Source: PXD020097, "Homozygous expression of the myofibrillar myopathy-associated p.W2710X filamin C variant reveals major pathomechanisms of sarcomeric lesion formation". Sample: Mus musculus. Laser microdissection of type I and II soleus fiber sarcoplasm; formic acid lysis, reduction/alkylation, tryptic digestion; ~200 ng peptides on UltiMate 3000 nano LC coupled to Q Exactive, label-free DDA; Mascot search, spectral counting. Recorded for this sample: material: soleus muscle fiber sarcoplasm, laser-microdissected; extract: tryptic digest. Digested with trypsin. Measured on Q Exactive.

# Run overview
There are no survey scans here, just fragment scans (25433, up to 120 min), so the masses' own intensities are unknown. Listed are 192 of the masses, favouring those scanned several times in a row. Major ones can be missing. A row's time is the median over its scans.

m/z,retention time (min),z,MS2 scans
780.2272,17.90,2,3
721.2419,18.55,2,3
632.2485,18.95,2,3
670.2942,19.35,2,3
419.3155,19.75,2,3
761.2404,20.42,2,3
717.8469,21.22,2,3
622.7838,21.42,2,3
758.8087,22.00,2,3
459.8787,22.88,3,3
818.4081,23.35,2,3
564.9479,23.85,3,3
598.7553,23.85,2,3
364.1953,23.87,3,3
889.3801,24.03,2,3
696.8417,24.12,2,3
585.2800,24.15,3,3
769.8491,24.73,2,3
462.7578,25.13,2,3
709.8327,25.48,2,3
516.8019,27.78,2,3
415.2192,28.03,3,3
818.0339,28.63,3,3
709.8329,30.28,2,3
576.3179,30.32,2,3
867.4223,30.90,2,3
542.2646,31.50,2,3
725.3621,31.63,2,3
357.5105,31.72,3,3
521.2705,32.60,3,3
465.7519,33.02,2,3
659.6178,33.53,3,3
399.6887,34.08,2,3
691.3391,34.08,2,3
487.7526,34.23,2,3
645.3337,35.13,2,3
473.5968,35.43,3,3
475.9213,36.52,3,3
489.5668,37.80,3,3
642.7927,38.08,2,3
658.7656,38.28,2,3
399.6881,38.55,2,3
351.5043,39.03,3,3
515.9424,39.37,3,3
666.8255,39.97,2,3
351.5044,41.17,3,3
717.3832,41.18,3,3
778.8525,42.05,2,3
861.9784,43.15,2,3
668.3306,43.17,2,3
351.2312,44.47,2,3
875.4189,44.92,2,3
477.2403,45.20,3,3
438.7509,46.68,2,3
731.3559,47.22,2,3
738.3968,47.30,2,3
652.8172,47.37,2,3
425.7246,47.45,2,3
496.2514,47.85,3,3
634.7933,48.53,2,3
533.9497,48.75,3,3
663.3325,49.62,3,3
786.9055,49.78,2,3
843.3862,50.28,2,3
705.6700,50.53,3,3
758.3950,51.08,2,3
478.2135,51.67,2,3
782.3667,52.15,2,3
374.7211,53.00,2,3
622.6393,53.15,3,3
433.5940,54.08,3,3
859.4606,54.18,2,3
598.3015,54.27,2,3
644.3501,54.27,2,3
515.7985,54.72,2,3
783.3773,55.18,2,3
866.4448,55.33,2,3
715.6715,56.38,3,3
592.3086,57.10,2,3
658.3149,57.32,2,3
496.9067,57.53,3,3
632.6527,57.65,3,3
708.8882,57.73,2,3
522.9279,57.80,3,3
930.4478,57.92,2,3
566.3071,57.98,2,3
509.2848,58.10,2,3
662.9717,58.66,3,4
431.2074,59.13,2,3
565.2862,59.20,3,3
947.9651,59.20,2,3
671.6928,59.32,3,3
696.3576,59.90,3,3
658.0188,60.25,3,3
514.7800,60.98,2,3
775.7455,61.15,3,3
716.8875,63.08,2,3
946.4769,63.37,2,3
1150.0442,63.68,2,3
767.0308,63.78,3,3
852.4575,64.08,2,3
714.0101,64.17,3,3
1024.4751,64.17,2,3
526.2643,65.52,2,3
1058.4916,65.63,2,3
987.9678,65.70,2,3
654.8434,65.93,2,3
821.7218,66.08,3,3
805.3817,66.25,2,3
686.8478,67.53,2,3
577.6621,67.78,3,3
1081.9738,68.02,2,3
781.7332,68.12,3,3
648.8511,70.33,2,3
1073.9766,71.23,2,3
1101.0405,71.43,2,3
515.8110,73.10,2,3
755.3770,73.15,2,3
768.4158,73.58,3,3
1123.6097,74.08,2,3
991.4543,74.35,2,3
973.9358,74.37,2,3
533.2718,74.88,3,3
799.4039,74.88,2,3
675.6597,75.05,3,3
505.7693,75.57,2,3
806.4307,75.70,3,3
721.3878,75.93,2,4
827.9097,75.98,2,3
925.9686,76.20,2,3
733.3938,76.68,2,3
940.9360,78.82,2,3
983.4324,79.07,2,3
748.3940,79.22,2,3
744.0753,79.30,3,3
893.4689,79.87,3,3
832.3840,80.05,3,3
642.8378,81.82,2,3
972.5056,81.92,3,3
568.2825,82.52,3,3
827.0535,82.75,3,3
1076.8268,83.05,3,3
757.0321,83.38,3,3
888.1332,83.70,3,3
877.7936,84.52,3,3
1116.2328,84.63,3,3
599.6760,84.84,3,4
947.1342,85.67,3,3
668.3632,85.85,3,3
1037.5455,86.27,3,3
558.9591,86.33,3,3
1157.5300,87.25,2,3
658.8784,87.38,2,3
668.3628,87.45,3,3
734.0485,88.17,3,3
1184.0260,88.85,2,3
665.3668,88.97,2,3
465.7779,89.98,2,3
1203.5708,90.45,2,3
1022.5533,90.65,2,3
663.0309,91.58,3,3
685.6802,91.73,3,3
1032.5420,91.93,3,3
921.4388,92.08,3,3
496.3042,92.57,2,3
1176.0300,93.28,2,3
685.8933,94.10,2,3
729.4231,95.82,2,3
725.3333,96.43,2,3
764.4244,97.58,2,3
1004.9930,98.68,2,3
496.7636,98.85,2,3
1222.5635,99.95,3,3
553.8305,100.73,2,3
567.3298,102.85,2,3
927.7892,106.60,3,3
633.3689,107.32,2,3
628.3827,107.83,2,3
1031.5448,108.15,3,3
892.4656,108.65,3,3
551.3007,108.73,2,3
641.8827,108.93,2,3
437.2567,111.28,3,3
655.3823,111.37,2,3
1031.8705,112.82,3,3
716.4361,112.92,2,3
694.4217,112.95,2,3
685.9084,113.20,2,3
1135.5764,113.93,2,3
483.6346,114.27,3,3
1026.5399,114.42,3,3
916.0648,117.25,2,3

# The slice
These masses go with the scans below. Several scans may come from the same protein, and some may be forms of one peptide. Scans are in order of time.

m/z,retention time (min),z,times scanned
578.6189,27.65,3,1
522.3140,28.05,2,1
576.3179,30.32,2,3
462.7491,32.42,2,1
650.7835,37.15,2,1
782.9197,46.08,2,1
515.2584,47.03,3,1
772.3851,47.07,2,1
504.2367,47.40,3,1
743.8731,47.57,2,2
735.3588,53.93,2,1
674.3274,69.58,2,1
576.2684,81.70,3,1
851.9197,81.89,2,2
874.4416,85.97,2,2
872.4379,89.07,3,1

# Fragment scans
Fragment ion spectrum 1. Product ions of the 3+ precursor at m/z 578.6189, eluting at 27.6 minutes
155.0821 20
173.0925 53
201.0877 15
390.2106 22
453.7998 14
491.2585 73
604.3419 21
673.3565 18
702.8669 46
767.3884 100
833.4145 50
Peak annotations: 173.0925: a2, 201.0877: b2, 390.2106: y3, 491.2585: y4, 604.3419: y5, 702.8669: y12 2+, 767.3884: y13 2+, 833.4145: y7
Best candidate: AEETQRSVNDLTSQR - 90%

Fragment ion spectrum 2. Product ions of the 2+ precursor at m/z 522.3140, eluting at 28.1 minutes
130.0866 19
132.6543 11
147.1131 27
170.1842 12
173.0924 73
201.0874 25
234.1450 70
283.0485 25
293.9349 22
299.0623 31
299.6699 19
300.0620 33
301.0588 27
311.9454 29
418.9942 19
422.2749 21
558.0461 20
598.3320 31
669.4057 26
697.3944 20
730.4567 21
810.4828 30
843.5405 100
Peak annotations: 130.0866: y1-NH3, 147.1131: y1, 173.0924: a2, 201.0874: b2, 234.1450: y2, 299.6699: b5 2+, 422.2749: y7 2+, 598.3320: b5, 669.4057: a6, 697.3944: b6, 730.4567: y6, 810.4828: b7, 843.5405: y7
Best candidate: AELQRVLSK - 99%

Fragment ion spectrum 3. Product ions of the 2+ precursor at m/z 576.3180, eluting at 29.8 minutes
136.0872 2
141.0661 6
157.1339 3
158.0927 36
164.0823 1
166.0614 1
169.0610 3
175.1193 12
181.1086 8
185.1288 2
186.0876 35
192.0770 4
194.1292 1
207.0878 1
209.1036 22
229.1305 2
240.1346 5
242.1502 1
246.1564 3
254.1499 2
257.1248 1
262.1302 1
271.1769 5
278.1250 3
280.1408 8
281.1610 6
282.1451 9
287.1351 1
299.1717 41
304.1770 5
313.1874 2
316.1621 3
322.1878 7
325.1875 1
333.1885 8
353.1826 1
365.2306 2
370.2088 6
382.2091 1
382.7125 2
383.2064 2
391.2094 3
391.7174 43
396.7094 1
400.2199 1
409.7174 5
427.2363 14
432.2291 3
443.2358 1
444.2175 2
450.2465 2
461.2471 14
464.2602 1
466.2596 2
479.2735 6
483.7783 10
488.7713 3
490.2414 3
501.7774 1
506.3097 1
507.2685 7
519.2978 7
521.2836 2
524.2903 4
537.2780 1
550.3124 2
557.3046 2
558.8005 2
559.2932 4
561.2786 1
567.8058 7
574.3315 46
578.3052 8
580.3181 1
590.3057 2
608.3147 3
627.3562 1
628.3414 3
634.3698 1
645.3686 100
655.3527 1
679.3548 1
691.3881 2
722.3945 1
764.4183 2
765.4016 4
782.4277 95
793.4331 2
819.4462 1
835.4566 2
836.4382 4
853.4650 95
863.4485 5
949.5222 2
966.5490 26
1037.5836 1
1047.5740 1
Peak annotations: 157.1339: int(AL-CO), 158.0927: a2, 169.0610: b2-NH3, 175.1193: y1, 181.1086: int(AH-CO), 185.1288: int(AL), 186.0876: b2, 209.1036: int(AH), 229.1305: y2-NH3, 242.1502: int(LQ), 246.1564: y2, 271.1769: a3, 280.1408: int(AHA), 281.1610: b3-H2O, 282.1451: b3-NH3, 287.1351: int(QSA), 299.1717: b3, 313.1874: int(ALQ), 316.1621: y3-NH3, 322.1878: int(LAH), 333.1885: y3, 353.1826: b4-NH3, 370.2088: b4, 382.7125: y7-H2O 2+, 383.2064: y7-NH3 2+, 391.7174: y7 2+, 400.2199: int(ALQS), 427.2363: y8 2+, 443.2358: y4-H2O, 444.2175: y4-NH3, 450.2465: int(HALQ), 461.2471: y4, 479.2735: a5, 483.7783: y9 2+, 490.2414: b5-NH3, 507.2685: b5, 519.2978: y10 2+, 550.3124: a6, 557.3046: y5-NH3, 561.2786: b6-NH3, 567.8058: precursor-NH3 2+, 574.3315: y5, 578.3052: b6, 627.3562: y6-H2O, 628.3414: y6-NH3, 645.3686: y6, 691.3881: b7, 764.4183: y7-H2O, 765.4016: y7-NH3, 782.4277: y7, 819.4462: b8, 835.4566: y8-H2O, 836.4382: y8-NH3, 853.4650: y8, 949.5222: y9-NH3, 966.5490: y9, 1037.5836: y10
Best candidate: NALAHALQSAR - 99%

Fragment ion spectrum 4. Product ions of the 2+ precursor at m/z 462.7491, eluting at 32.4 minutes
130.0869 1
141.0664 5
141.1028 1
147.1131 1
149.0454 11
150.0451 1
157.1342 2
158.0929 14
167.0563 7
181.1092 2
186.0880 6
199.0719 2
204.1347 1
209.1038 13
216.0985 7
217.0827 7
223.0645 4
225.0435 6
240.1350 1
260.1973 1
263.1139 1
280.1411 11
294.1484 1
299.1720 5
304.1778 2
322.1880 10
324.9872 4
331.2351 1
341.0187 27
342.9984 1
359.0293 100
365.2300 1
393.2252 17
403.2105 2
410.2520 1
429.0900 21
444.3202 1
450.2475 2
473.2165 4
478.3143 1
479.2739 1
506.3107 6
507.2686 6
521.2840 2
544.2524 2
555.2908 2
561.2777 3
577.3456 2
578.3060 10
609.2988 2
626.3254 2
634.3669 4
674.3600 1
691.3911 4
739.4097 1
Against scan 3, the neutral mass is about 227.14 Da lighter. Shared peaks include that scan's b2, b3, b5, b6 and b7. Moved by the same mass: scan 3's y7 to 555.2908 (y5 here), y8 to 626.3254 (y6 here), y9 to 739.4097 (y7 here).
Peak annotations: 158.0929: a2, 186.0880: b2, 216.0985: y2-H2O, 217.0827: y2-NH3, 299.1720: b3, 479.2739: a5, 507.2686: b5, 555.2908: y5, 561.2777: b6-NH3, 578.3060: b6, 609.2988: y6-NH3, 626.3254: y6, 674.3600: b7-NH3, 691.3911: b7, 739.4097: y7
Best candidate: NALAHALQS - 99%

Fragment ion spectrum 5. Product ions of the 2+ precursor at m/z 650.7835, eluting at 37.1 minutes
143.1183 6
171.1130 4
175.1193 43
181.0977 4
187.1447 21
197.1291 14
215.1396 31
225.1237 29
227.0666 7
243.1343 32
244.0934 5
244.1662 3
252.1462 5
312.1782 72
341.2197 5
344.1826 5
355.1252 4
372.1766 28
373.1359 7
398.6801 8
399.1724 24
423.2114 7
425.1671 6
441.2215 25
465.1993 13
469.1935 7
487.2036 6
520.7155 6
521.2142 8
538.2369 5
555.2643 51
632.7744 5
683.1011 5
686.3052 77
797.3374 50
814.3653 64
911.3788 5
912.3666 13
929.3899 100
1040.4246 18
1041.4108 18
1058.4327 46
Peak annotations: 175.1193: y1, 215.1396: a2, 225.1237: b2-H2O, 243.1343: b2, 244.0934: int(DQ), 312.1782: y2, 344.1826: a3, 355.1252: int(EDQ-H2O), 372.1766: b3, 373.1359: int(EDQ), 398.6801: y6-H2O 2+, 399.1724: y6-NH3 2+, 423.2114: y3-H2O, 441.2215: y3, 465.1993: y7 2+, 469.1935: b4-H2O, 487.2036: b4, 520.7155: y8-H2O 2+, 521.2142: y8-H2O 2+ M+1, 538.2369: y4-NH3, 555.2643: y4, 686.3052: y5, 797.3374: y6-NH3, 814.3653: y6, 911.3788: y7-H2O, 912.3666: y7-NH3, 929.3899: y7, 1040.4246: y8-H2O, 1041.4108: y8-NH3, 1058.4327: y8
Best candidate: [Formyl]-TLEDQMNEHR - 85%

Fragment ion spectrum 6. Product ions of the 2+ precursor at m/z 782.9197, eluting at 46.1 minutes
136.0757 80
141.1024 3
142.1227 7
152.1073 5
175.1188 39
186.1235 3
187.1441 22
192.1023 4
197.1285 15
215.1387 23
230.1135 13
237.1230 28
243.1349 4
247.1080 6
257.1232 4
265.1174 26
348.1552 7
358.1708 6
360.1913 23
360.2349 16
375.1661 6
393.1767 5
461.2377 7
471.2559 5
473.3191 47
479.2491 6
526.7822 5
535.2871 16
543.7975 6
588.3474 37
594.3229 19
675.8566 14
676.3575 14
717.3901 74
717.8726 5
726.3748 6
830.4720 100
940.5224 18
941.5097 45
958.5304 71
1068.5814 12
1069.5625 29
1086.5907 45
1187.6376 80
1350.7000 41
Peak annotations: 136.0757: imm Y, 175.1188: y1, 187.1441: a2, 197.1285: b2-H2O, 215.1387: b2, 230.1135: int(TQ), 237.1230: int(TY-CO), 243.1349: int(LE), 247.1080: int(TY-H2O), 257.1232: int(QQ), 265.1174: int(TY), 358.1708: int(TQQ), 360.1913: b3-H2O, 360.2349: y2, 375.1661: int(YTQ-H2O), 393.1767: int(YTQ), 461.2377: b4-H2O, 471.2559: y7-NH3 2+, 473.3191: y3, 479.2491: b4, 535.2871: y8-NH3 2+, 543.7975: y8 2+, 588.3474: y4, 594.3229: y9 2+, 675.8566: y10 2+, 676.3575: y10 2+ M+1, 717.3901: y5, 726.3748: y11 2+, 830.4720: y6, 940.5224: y7-H2O, 941.5097: y7-NH3, 958.5304: y7, 1068.5814: y8-H2O, 1069.5625: y8-NH3, 1086.5907: y8, 1187.6376: y9, 1350.7000: y10
Best candidate: LTYTQQLEDLK[Carbamidomethyl]R - 90%

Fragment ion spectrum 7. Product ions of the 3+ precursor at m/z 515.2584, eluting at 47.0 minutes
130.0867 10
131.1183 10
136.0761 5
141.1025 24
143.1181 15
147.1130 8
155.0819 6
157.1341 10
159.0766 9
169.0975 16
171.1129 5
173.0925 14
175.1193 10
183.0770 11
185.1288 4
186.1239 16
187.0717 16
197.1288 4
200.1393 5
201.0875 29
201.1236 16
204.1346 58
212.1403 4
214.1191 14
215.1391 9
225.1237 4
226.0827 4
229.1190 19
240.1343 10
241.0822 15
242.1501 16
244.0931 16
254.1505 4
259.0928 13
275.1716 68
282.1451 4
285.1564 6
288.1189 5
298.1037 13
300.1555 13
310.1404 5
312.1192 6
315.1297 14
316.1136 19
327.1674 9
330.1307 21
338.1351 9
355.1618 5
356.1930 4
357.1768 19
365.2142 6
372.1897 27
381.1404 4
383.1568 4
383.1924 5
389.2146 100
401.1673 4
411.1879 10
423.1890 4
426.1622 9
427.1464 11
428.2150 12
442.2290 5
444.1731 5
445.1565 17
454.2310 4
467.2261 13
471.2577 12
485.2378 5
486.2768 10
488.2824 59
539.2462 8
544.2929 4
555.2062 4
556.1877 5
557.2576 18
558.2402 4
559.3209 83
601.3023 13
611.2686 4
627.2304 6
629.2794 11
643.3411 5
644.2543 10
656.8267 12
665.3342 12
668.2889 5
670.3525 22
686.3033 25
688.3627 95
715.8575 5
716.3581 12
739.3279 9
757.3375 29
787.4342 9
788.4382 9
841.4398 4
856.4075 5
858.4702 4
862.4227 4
Peak annotations: nothing assigned
Best candidate: unidentified

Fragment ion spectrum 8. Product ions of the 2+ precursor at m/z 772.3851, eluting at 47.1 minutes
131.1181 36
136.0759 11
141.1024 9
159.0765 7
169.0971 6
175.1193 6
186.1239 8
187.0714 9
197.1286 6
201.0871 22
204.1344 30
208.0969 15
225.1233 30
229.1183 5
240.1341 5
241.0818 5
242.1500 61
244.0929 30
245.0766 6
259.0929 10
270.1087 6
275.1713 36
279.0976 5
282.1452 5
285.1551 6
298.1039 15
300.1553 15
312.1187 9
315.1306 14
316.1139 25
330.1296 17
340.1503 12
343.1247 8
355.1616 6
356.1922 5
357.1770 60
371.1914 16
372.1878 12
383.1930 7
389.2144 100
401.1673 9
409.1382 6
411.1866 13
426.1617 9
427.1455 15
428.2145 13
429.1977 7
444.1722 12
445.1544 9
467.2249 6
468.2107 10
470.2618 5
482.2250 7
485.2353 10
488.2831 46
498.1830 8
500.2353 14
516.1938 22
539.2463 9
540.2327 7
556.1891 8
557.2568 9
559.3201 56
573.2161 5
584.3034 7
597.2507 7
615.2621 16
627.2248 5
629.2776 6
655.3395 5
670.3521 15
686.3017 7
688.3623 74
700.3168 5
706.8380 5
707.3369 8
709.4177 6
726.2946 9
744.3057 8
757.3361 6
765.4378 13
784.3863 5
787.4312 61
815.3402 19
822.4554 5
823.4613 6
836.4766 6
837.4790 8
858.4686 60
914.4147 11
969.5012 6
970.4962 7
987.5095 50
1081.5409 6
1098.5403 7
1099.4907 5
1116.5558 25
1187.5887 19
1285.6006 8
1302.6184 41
Peak annotations: nothing assigned
Best candidate: no confident match

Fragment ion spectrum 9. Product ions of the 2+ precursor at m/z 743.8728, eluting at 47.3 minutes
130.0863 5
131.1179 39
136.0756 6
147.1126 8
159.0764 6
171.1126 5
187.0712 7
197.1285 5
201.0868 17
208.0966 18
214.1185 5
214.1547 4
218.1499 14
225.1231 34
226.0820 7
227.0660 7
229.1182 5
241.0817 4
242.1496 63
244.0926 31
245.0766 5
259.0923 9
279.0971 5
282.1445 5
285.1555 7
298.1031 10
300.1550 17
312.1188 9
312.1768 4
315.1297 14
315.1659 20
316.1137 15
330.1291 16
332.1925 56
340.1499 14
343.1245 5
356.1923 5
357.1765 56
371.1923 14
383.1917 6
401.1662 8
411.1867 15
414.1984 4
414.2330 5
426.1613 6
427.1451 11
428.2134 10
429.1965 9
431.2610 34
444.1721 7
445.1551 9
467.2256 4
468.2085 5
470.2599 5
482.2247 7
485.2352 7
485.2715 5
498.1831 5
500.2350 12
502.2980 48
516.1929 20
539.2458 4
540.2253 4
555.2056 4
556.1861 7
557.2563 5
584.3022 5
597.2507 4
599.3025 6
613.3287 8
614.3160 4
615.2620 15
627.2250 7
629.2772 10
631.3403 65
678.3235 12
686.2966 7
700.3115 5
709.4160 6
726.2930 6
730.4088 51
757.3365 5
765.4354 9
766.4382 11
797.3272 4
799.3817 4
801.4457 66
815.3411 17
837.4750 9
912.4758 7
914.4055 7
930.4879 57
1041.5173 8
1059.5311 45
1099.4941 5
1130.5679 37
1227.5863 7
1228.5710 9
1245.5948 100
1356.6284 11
Peak annotations: 130.0863: y1-NH3, 147.1126: y1, 159.0764: int(DA-CO), 171.1126: int(AV), 187.0712: int(DA), 201.0868: int(AE), 214.1185: int(VN), 214.1547: a2, 218.1499: y2, 225.1231: b2-NH3, 229.1182: int(VE), 241.0817: int(EE-H2O), 242.1496: b2, 244.0926: int(QD), 259.0923: int(EE), 282.1445: int(EAV-H2O), 285.1555: int(AVN), 298.1031: int(DAE-H2O), 300.1550: int(EAV), 312.1188: int(AEE-H2O), 315.1297: int(QDA), 315.1659: y3-NH3, 316.1137: int(DAE), 330.1291: int(AEE), 332.1925: y3, 340.1499: b3-NH3, 356.1923: int(AVNA), 357.1765: b3, 371.1923: int(AVEA), 401.1662: int(AEEA), 411.1867: b4-NH3, 414.1984: int(EAVN), 414.2330: y4-NH3, 428.2134: b4, 429.1965: int(EEAV), 431.2610: y4, 444.1721: int(QDAE), 445.1551: int(DAEE), 485.2715: y5-NH3, 502.2980: y5, 539.2458: b5-H2O, 540.2253: b5-NH3, 557.2563: b5, 613.3287: y6-H2O, 614.3160: y6-NH3, 631.3403: y6, 678.3235: y13-H2O 2+, 686.2966: b6, 730.4088: y7, 757.3365: b7, 801.4457: y8, 912.4758: y9-H2O, 930.4879: y9, 1041.5173: y10-H2O, 1059.5311: y10, 1130.5679: y11, 1227.5863: y12-H2O, 1228.5710: y12-NH3, 1245.5948: y12, 1356.6284: y13-NH3
Best candidate: LQDAEEAVEAVNAK - 99%

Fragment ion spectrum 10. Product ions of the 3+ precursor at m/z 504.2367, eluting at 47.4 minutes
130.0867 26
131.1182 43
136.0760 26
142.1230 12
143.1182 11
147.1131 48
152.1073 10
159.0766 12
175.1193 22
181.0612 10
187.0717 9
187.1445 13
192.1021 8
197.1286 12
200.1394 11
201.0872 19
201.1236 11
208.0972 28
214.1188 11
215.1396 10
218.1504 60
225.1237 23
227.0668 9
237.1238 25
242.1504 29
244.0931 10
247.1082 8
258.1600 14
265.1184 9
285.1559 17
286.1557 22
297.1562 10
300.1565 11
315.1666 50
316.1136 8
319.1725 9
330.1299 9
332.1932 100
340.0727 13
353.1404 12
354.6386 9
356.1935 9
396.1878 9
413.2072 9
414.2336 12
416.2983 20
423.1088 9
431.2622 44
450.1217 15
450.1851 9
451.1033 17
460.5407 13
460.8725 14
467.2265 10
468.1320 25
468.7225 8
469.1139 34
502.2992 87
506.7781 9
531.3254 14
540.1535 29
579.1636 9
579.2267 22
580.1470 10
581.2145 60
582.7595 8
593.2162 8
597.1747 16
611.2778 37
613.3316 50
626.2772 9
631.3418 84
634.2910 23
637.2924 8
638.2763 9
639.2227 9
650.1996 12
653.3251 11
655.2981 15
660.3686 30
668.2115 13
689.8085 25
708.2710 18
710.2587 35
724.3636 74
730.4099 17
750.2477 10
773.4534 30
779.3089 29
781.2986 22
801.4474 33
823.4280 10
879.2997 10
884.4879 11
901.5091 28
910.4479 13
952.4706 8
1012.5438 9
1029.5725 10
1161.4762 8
Relative to scan 9, the neutral mass is about 23.96 Da heavier. Shared peaks include that scan's y1, y2, y3, y4, y5, y6, y7 and y8. Shifted by that mass: scan 9's b6 to 710.2587, b7 to 781.2986.
Peak annotations: 130.0867: y1-NH3, 147.1131: y1, 200.1394: y2-H2O, 201.1236: y2-NH3, 218.1504: y2, 225.1237: b2-NH3, 242.1504: b2, 285.1559: int(AVN), 300.1565: int(AVE), 315.1666: y3-NH3, 316.1136: int(DAE), 332.1932: y3, 356.1935: int(AVNA), 414.2336: y4-NH3, 431.2622: y4, 468.7225: y9-H2O 2+, 469.1139: int(DAEE[Cation:Al]), 502.2992: y5, 613.3316: y6-H2O, 626.2772: y12-H2O 2+, 631.3418: y6, 710.2587: b6, 730.4099: y7, 781.2986: b7, 801.4474: y8
Best candidate: LQDAEEAVEAVNAK with an aluminium ion in place of three protons (+23.958 Da) (unlocalised) - 90%

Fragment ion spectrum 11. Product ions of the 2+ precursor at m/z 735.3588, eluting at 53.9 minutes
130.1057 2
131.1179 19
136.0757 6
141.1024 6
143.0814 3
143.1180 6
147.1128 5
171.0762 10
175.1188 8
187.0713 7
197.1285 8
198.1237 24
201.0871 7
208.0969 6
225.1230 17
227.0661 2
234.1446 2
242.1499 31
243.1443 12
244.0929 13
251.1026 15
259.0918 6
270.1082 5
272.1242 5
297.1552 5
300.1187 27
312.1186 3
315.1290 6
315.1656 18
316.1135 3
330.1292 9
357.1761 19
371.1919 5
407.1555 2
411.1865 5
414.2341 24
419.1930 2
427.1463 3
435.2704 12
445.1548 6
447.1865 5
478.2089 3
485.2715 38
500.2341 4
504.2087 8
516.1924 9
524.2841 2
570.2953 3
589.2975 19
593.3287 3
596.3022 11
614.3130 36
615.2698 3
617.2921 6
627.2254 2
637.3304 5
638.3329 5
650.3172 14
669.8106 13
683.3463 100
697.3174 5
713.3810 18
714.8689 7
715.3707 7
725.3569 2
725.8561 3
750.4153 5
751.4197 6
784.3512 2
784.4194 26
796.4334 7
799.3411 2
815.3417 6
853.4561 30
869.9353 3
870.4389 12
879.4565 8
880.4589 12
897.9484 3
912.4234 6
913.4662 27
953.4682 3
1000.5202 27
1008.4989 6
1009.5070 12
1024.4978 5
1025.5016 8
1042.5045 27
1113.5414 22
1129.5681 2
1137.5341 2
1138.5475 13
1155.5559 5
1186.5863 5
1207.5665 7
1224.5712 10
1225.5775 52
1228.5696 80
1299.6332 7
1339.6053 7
Compared with scan 9, the neutral mass is about 17.03 Da lighter. Shared peaks include scan 9's b2, b3 and y1. Moved by the same mass: scan 9's y3 to 315.1656, y4 to 414.2341, y5 to 485.2715, y6 to 614.3130, y7 to 713.3810.
Peak annotations: 147.1128: y1, 225.1230: b2-NH3, 242.1499: b2, 297.1552: y3-H2O, 312.1186: int(AEE-H2O), 315.1290: int(QDA), 315.1656: y3, 316.1135: int(DAE), 330.1292: int(AEE), 357.1761: b3, 371.1919: int(AVEA), 411.1865: b4-NH3, 414.2341: y4, 445.1548: int(DAEE), 485.2715: y5, 596.3022: y6-H2O, 614.3130: y6, 669.8106: y13-H2O 2+, 713.3810: y7, 784.4194: y8, 913.4662: y9, 1024.4978: y10-H2O, 1042.5045: y10, 1113.5414: y11, 1137.5341: b11-H2O, 1155.5559: b11, 1228.5696: y12, 1339.6053: y13-NH3
Best candidate: LQDAEEAVEAVN[Ammonia-loss]AK - 75%

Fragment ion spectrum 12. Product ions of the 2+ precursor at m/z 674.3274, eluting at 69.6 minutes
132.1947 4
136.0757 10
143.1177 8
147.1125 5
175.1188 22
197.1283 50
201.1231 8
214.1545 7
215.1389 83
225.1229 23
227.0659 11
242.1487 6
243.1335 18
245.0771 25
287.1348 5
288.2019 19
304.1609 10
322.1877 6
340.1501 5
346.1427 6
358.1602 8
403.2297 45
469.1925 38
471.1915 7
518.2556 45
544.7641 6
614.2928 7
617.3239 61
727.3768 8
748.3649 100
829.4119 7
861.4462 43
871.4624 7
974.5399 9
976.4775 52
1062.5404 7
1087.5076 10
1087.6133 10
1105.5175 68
Peak annotations: 175.1188: y1, 215.1389: a2, 225.1229: b2-H2O, 227.0659: int(ED-H2O), 243.1335: b2, 245.0771: int(ED), 287.1348: y2-NH3, 304.1609: y2, 340.1501: int(IED-H2O), 346.1427: int(MVD), 358.1602: int(IED), 403.2297: y3, 469.1925: b4-H2O, 518.2556: y4, 617.3239: y5, 748.3649: y6, 861.4462: y7, 976.4775: y8, 1087.5076: y9-H2O, 1105.5175: y9
Best candidate: EIEDLMVDVER - 99%

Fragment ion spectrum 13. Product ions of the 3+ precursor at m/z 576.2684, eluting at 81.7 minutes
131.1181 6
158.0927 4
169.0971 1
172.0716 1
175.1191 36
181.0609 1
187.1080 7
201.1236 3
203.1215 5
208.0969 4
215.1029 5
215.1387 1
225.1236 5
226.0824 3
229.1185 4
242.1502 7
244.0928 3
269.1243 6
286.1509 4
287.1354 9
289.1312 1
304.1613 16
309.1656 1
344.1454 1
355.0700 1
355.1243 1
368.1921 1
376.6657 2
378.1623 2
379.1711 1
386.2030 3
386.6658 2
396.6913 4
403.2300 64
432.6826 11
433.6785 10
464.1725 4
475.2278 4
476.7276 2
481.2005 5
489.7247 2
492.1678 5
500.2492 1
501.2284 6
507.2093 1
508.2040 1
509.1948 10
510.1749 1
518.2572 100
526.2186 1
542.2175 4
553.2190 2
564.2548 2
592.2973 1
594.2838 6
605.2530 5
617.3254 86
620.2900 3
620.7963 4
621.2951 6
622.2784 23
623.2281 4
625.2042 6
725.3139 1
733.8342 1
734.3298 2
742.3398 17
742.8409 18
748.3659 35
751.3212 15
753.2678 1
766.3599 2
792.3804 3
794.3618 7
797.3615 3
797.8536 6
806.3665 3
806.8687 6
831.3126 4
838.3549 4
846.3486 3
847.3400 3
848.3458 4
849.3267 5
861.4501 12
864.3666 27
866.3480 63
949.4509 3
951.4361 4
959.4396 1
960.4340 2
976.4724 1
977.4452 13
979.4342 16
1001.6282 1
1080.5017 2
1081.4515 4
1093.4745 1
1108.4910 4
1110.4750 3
Against scan 12, the neutral mass is about 379.14 Da heavier. The peaks in common include that scan's y1, y2, y3, y4, y5, y6, y7 and y8. Shifted by that mass: scan 12's b2 to 622.2784 (b5 here).
Peak annotations: 158.0927: y1-NH3, 175.1191: y1, 187.1080: int(VD-CO), 201.1236: int(DL-CO), 215.1029: int(VD), 225.1236: b2-NH3, 229.1185: int(DL), 242.1502: b2, 286.1509: y2-H2O, 287.1354: y2-NH3, 304.1613: y2, 309.1656: y5 2+, 344.1454: int(DVE), 386.2030: y3-NH3, 403.2300: y3, 481.2005: a4, 492.1678: b4-NH3, 500.2492: y4-H2O, 501.2284: y4-NH3, 509.1948: b4, 510.1749: int(NE[Cation:Al]IE), 518.2572: y4, 594.2838: a5, 605.2530: b5-NH3, 617.3254: y5, 622.2784: b5, 748.3659: y6, 751.3212: b6, 838.3549: a7, 849.3267: b7-NH3, 861.4501: y7, 866.3480: b7, 951.4361: a8, 976.4724: y8, 979.4342: b8, 1110.4750: b9
Best candidate: LQNEIEDLMVDVER with an aluminium ion in place of three protons (+23.958 Da); the site is not settled - 90%

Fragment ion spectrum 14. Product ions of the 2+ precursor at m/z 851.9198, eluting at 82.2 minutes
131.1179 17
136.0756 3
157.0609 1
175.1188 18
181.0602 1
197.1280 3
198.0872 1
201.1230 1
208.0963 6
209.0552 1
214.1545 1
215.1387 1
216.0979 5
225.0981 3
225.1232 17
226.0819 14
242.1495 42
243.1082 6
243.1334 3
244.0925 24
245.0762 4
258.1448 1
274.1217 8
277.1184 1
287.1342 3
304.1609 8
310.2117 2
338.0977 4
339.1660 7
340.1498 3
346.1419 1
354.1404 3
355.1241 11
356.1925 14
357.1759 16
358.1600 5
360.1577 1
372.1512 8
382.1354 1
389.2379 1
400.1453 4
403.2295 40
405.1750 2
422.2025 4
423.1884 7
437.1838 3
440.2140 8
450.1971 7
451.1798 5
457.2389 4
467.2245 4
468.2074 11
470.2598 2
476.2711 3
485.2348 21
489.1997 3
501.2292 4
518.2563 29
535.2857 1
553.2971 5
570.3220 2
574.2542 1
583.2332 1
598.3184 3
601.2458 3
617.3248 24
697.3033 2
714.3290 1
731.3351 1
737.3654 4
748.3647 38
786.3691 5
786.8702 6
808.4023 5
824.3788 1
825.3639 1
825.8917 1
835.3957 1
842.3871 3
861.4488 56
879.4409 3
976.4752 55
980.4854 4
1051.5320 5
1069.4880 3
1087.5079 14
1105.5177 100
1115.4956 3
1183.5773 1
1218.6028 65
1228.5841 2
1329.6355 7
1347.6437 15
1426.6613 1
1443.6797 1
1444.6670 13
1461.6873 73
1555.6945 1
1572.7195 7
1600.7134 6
Relative to scan 13, the neutral mass is about 23.96 Da lighter. Recurring here: scan 13's y1, y2, y3, y4, y5, y6, y7 and y8. Moved by the same mass: that scan's b4 to 485.2348, b5 to 598.3184, b7 to 842.3871.
Peak annotations: 175.1188: y1, 214.1545: a2, 215.1387: int(EI-CO), 216.0979: int(NE-CO), 225.1232: b2-NH3, 226.0819: int(NE-H2O), 242.1495: b2, 243.1082: int(QN), 243.1334: int(EI), 244.0925: int(NE), 245.0762: int(ED), 287.1342: y2-NH3, 304.1609: y2, 339.1660: b3-NH3, 340.1498: int(IED-H2O), 346.1419: int(MVD), 354.1404: int(QNE-H2O), 356.1925: b3, 357.1759: int(NEI), 358.1600: int(IED), 360.1577: int(DLM), 372.1512: int(QNE), 403.2295: y3, 457.2389: a4, 467.2245: b4-H2O, 468.2074: b4-NH3, 485.2348: b4, 489.1997: int(EDLM), 501.2292: y4-NH3, 518.2563: y4, 570.3220: a5, 598.3184: b5, 617.3248: y5, 748.3647: y6, 786.3691: y13-H2O 2+, 786.8702: y13-NH3 2+, 824.3788: b7-H2O, 825.3639: b7-NH3, 842.3871: b7, 861.4488: y7, 976.4752: y8, 1069.4880: b9-NH3, 1087.5079: y9-H2O, 1105.5177: y9, 1218.6028: y10, 1329.6355: y11-H2O, 1347.6437: y11, 1443.6797: y12-H2O, 1444.6670: y12-NH3, 1461.6873: y12, 1572.7195: y13-NH3
Best candidate: LQNEIEDLMVDVER - 99%

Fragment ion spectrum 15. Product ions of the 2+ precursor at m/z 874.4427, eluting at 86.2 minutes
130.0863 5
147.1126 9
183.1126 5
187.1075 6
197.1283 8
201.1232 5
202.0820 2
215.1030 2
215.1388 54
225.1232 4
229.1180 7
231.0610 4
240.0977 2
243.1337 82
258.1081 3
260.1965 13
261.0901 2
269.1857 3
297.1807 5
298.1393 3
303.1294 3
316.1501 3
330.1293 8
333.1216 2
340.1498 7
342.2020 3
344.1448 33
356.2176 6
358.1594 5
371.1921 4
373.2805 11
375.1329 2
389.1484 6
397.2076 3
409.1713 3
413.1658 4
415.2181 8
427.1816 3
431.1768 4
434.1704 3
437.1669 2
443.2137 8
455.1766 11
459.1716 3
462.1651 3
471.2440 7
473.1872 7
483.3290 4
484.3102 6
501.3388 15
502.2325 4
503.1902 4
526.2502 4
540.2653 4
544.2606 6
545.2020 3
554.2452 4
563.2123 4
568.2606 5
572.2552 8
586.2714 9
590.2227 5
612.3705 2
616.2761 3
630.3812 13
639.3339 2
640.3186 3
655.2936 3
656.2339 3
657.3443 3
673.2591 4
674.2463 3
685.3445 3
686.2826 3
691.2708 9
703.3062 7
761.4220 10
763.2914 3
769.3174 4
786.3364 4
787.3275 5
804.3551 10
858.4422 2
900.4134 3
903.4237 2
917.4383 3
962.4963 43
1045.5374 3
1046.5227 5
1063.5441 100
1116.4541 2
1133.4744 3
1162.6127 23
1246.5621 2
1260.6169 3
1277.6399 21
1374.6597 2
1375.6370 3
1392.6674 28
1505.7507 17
Peak annotations: 130.0863: y1-NH3, 147.1126: y1, 183.1126: int(VT-H2O), 187.1075: int(DV-CO), 201.1232: int(VT), 202.0820: int(SN), 215.1030: int(DV), 215.1388: a2, 225.1232: b2-H2O, 229.1180: int(LD), 231.0610: int(DD), 240.0977: int(EQ-H2O), 243.1337: b2, 258.1081: int(EQ), 260.1965: y2, 261.0901: int(ME), 298.1393: int(DVT-H2O), 303.1294: int(TSN), 316.1501: int(DVT), 330.1293: int(DDV), 333.1216: int(SNM), 340.1498: int(ELD-H2O), 344.1448: int(LDD), 356.2176: b3, 358.1594: int(ELD), 371.1921: int(EQI), 373.2805: y3, 375.1329: int(NME), 389.1484: int(MEQ), 431.1768: int(DDVT), 434.1704: int(TSNM), 443.2137: int(LDDV), 462.1651: int(SNME), 471.2440: b4, 473.1872: int(ELDD), 483.3290: y4-H2O, 484.3102: y4-NH3, 501.3388: y4, 502.2325: int(MEQI), 503.1902: int(NMEQ), 568.2606: b5-H2O, 586.2714: b5, 612.3705: y5-H2O, 630.3812: y5, 657.3443: a6, 685.3445: b6, 761.4220: y6, 858.4422: y7-NH3, 962.4963: y8, 1045.5374: y9-H2O, 1046.5227: y9-NH3, 1063.5441: y9, 1162.6127: y10, 1260.6169: y11-NH3, 1277.6399: y11, 1374.6597: y12-H2O, 1375.6370: y12-NH3, 1392.6674: y12, 1505.7507: y13
Best candidate: LELDDVTSNMEQIIK - 99%

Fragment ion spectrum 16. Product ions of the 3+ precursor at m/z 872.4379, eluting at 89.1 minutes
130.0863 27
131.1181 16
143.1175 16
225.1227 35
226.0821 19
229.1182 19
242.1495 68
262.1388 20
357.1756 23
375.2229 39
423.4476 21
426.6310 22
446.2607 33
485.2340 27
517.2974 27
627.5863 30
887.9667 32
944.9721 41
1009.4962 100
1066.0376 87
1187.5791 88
Peak annotations: 130.0863: y1-NH3, 225.1227: b2-NH3, 229.1182: int(DL), 242.1495: b2, 262.1388: y2, 357.1756: int(NEI), 375.2229: y3, 446.2607: y4, 485.2340: b4, 517.2974: y5, 944.9721: y18 2+, 1009.4962: y19 2+, 1066.0376: y20 2+, 1187.5791: y22 2+
Best candidate: LQNEIEDLMVDVERSNAAAAALDK - 90%

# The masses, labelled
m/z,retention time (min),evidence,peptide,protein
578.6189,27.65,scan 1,AEETQRSVNDLTSQR,Myh7
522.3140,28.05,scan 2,AELQRVLSK,Myh7 (or a close relative)
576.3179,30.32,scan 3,NALAHALQSAR,Myh7 (or a close relative)
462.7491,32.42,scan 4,NALAHALQS,Myh7 (or a close relative)
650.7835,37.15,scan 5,[Formyl]-TLEDQMNEHR,Myh7
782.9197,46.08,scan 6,LTYTQQLEDLK[Carbamidomethyl]R,Myh7
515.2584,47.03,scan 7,unknown,-
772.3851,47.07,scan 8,unknown,-
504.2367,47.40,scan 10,LQDAEEAVEAVNAK with an aluminium ion in place of three protons (+23.958 Da); the site is not settled,Myh7 (or a close relative)
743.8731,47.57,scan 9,LQDAEEAVEAVNAK,Myh7 (or a close relative)
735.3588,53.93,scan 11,LQDAEEAVEAVN[Ammonia-loss]AK (uncertain),"Myh7 (or a close relative), if the peptide is right"
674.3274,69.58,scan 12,EIEDLMVDVER,Myh7 (or a close relative)
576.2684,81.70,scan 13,"LQNEIEDLMVDVER and an aluminium ion in place of three protons (+23.958 Da), position not fixed by the fragments",Myh7 (or a close relative)
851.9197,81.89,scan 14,LQNEIEDLMVDVER,Myh7 (or a close relative)
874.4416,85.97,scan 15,LELDDVTSNMEQIIK,Myh7 (or a close relative)
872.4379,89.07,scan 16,LQNEIEDLMVDVERSNAAAAALDK,Myh7 (or a close relative)

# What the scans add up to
- Scans 1, 2, 3, 4, 5, 6, 9, 10, 12, 13, 14, 15 and 16: 11 peptides of Myosin-7 (Myh7, Q91Z83). These scans cover residues 1226-1240, 1251-1260, 1263-1277, 1306-1317, 1327-1337, 1355-1363, 1397-1410 and 1421-1444 of its 1935 residues. 8 of the peptides could also come from a close relative. Scan 11 may belong here too.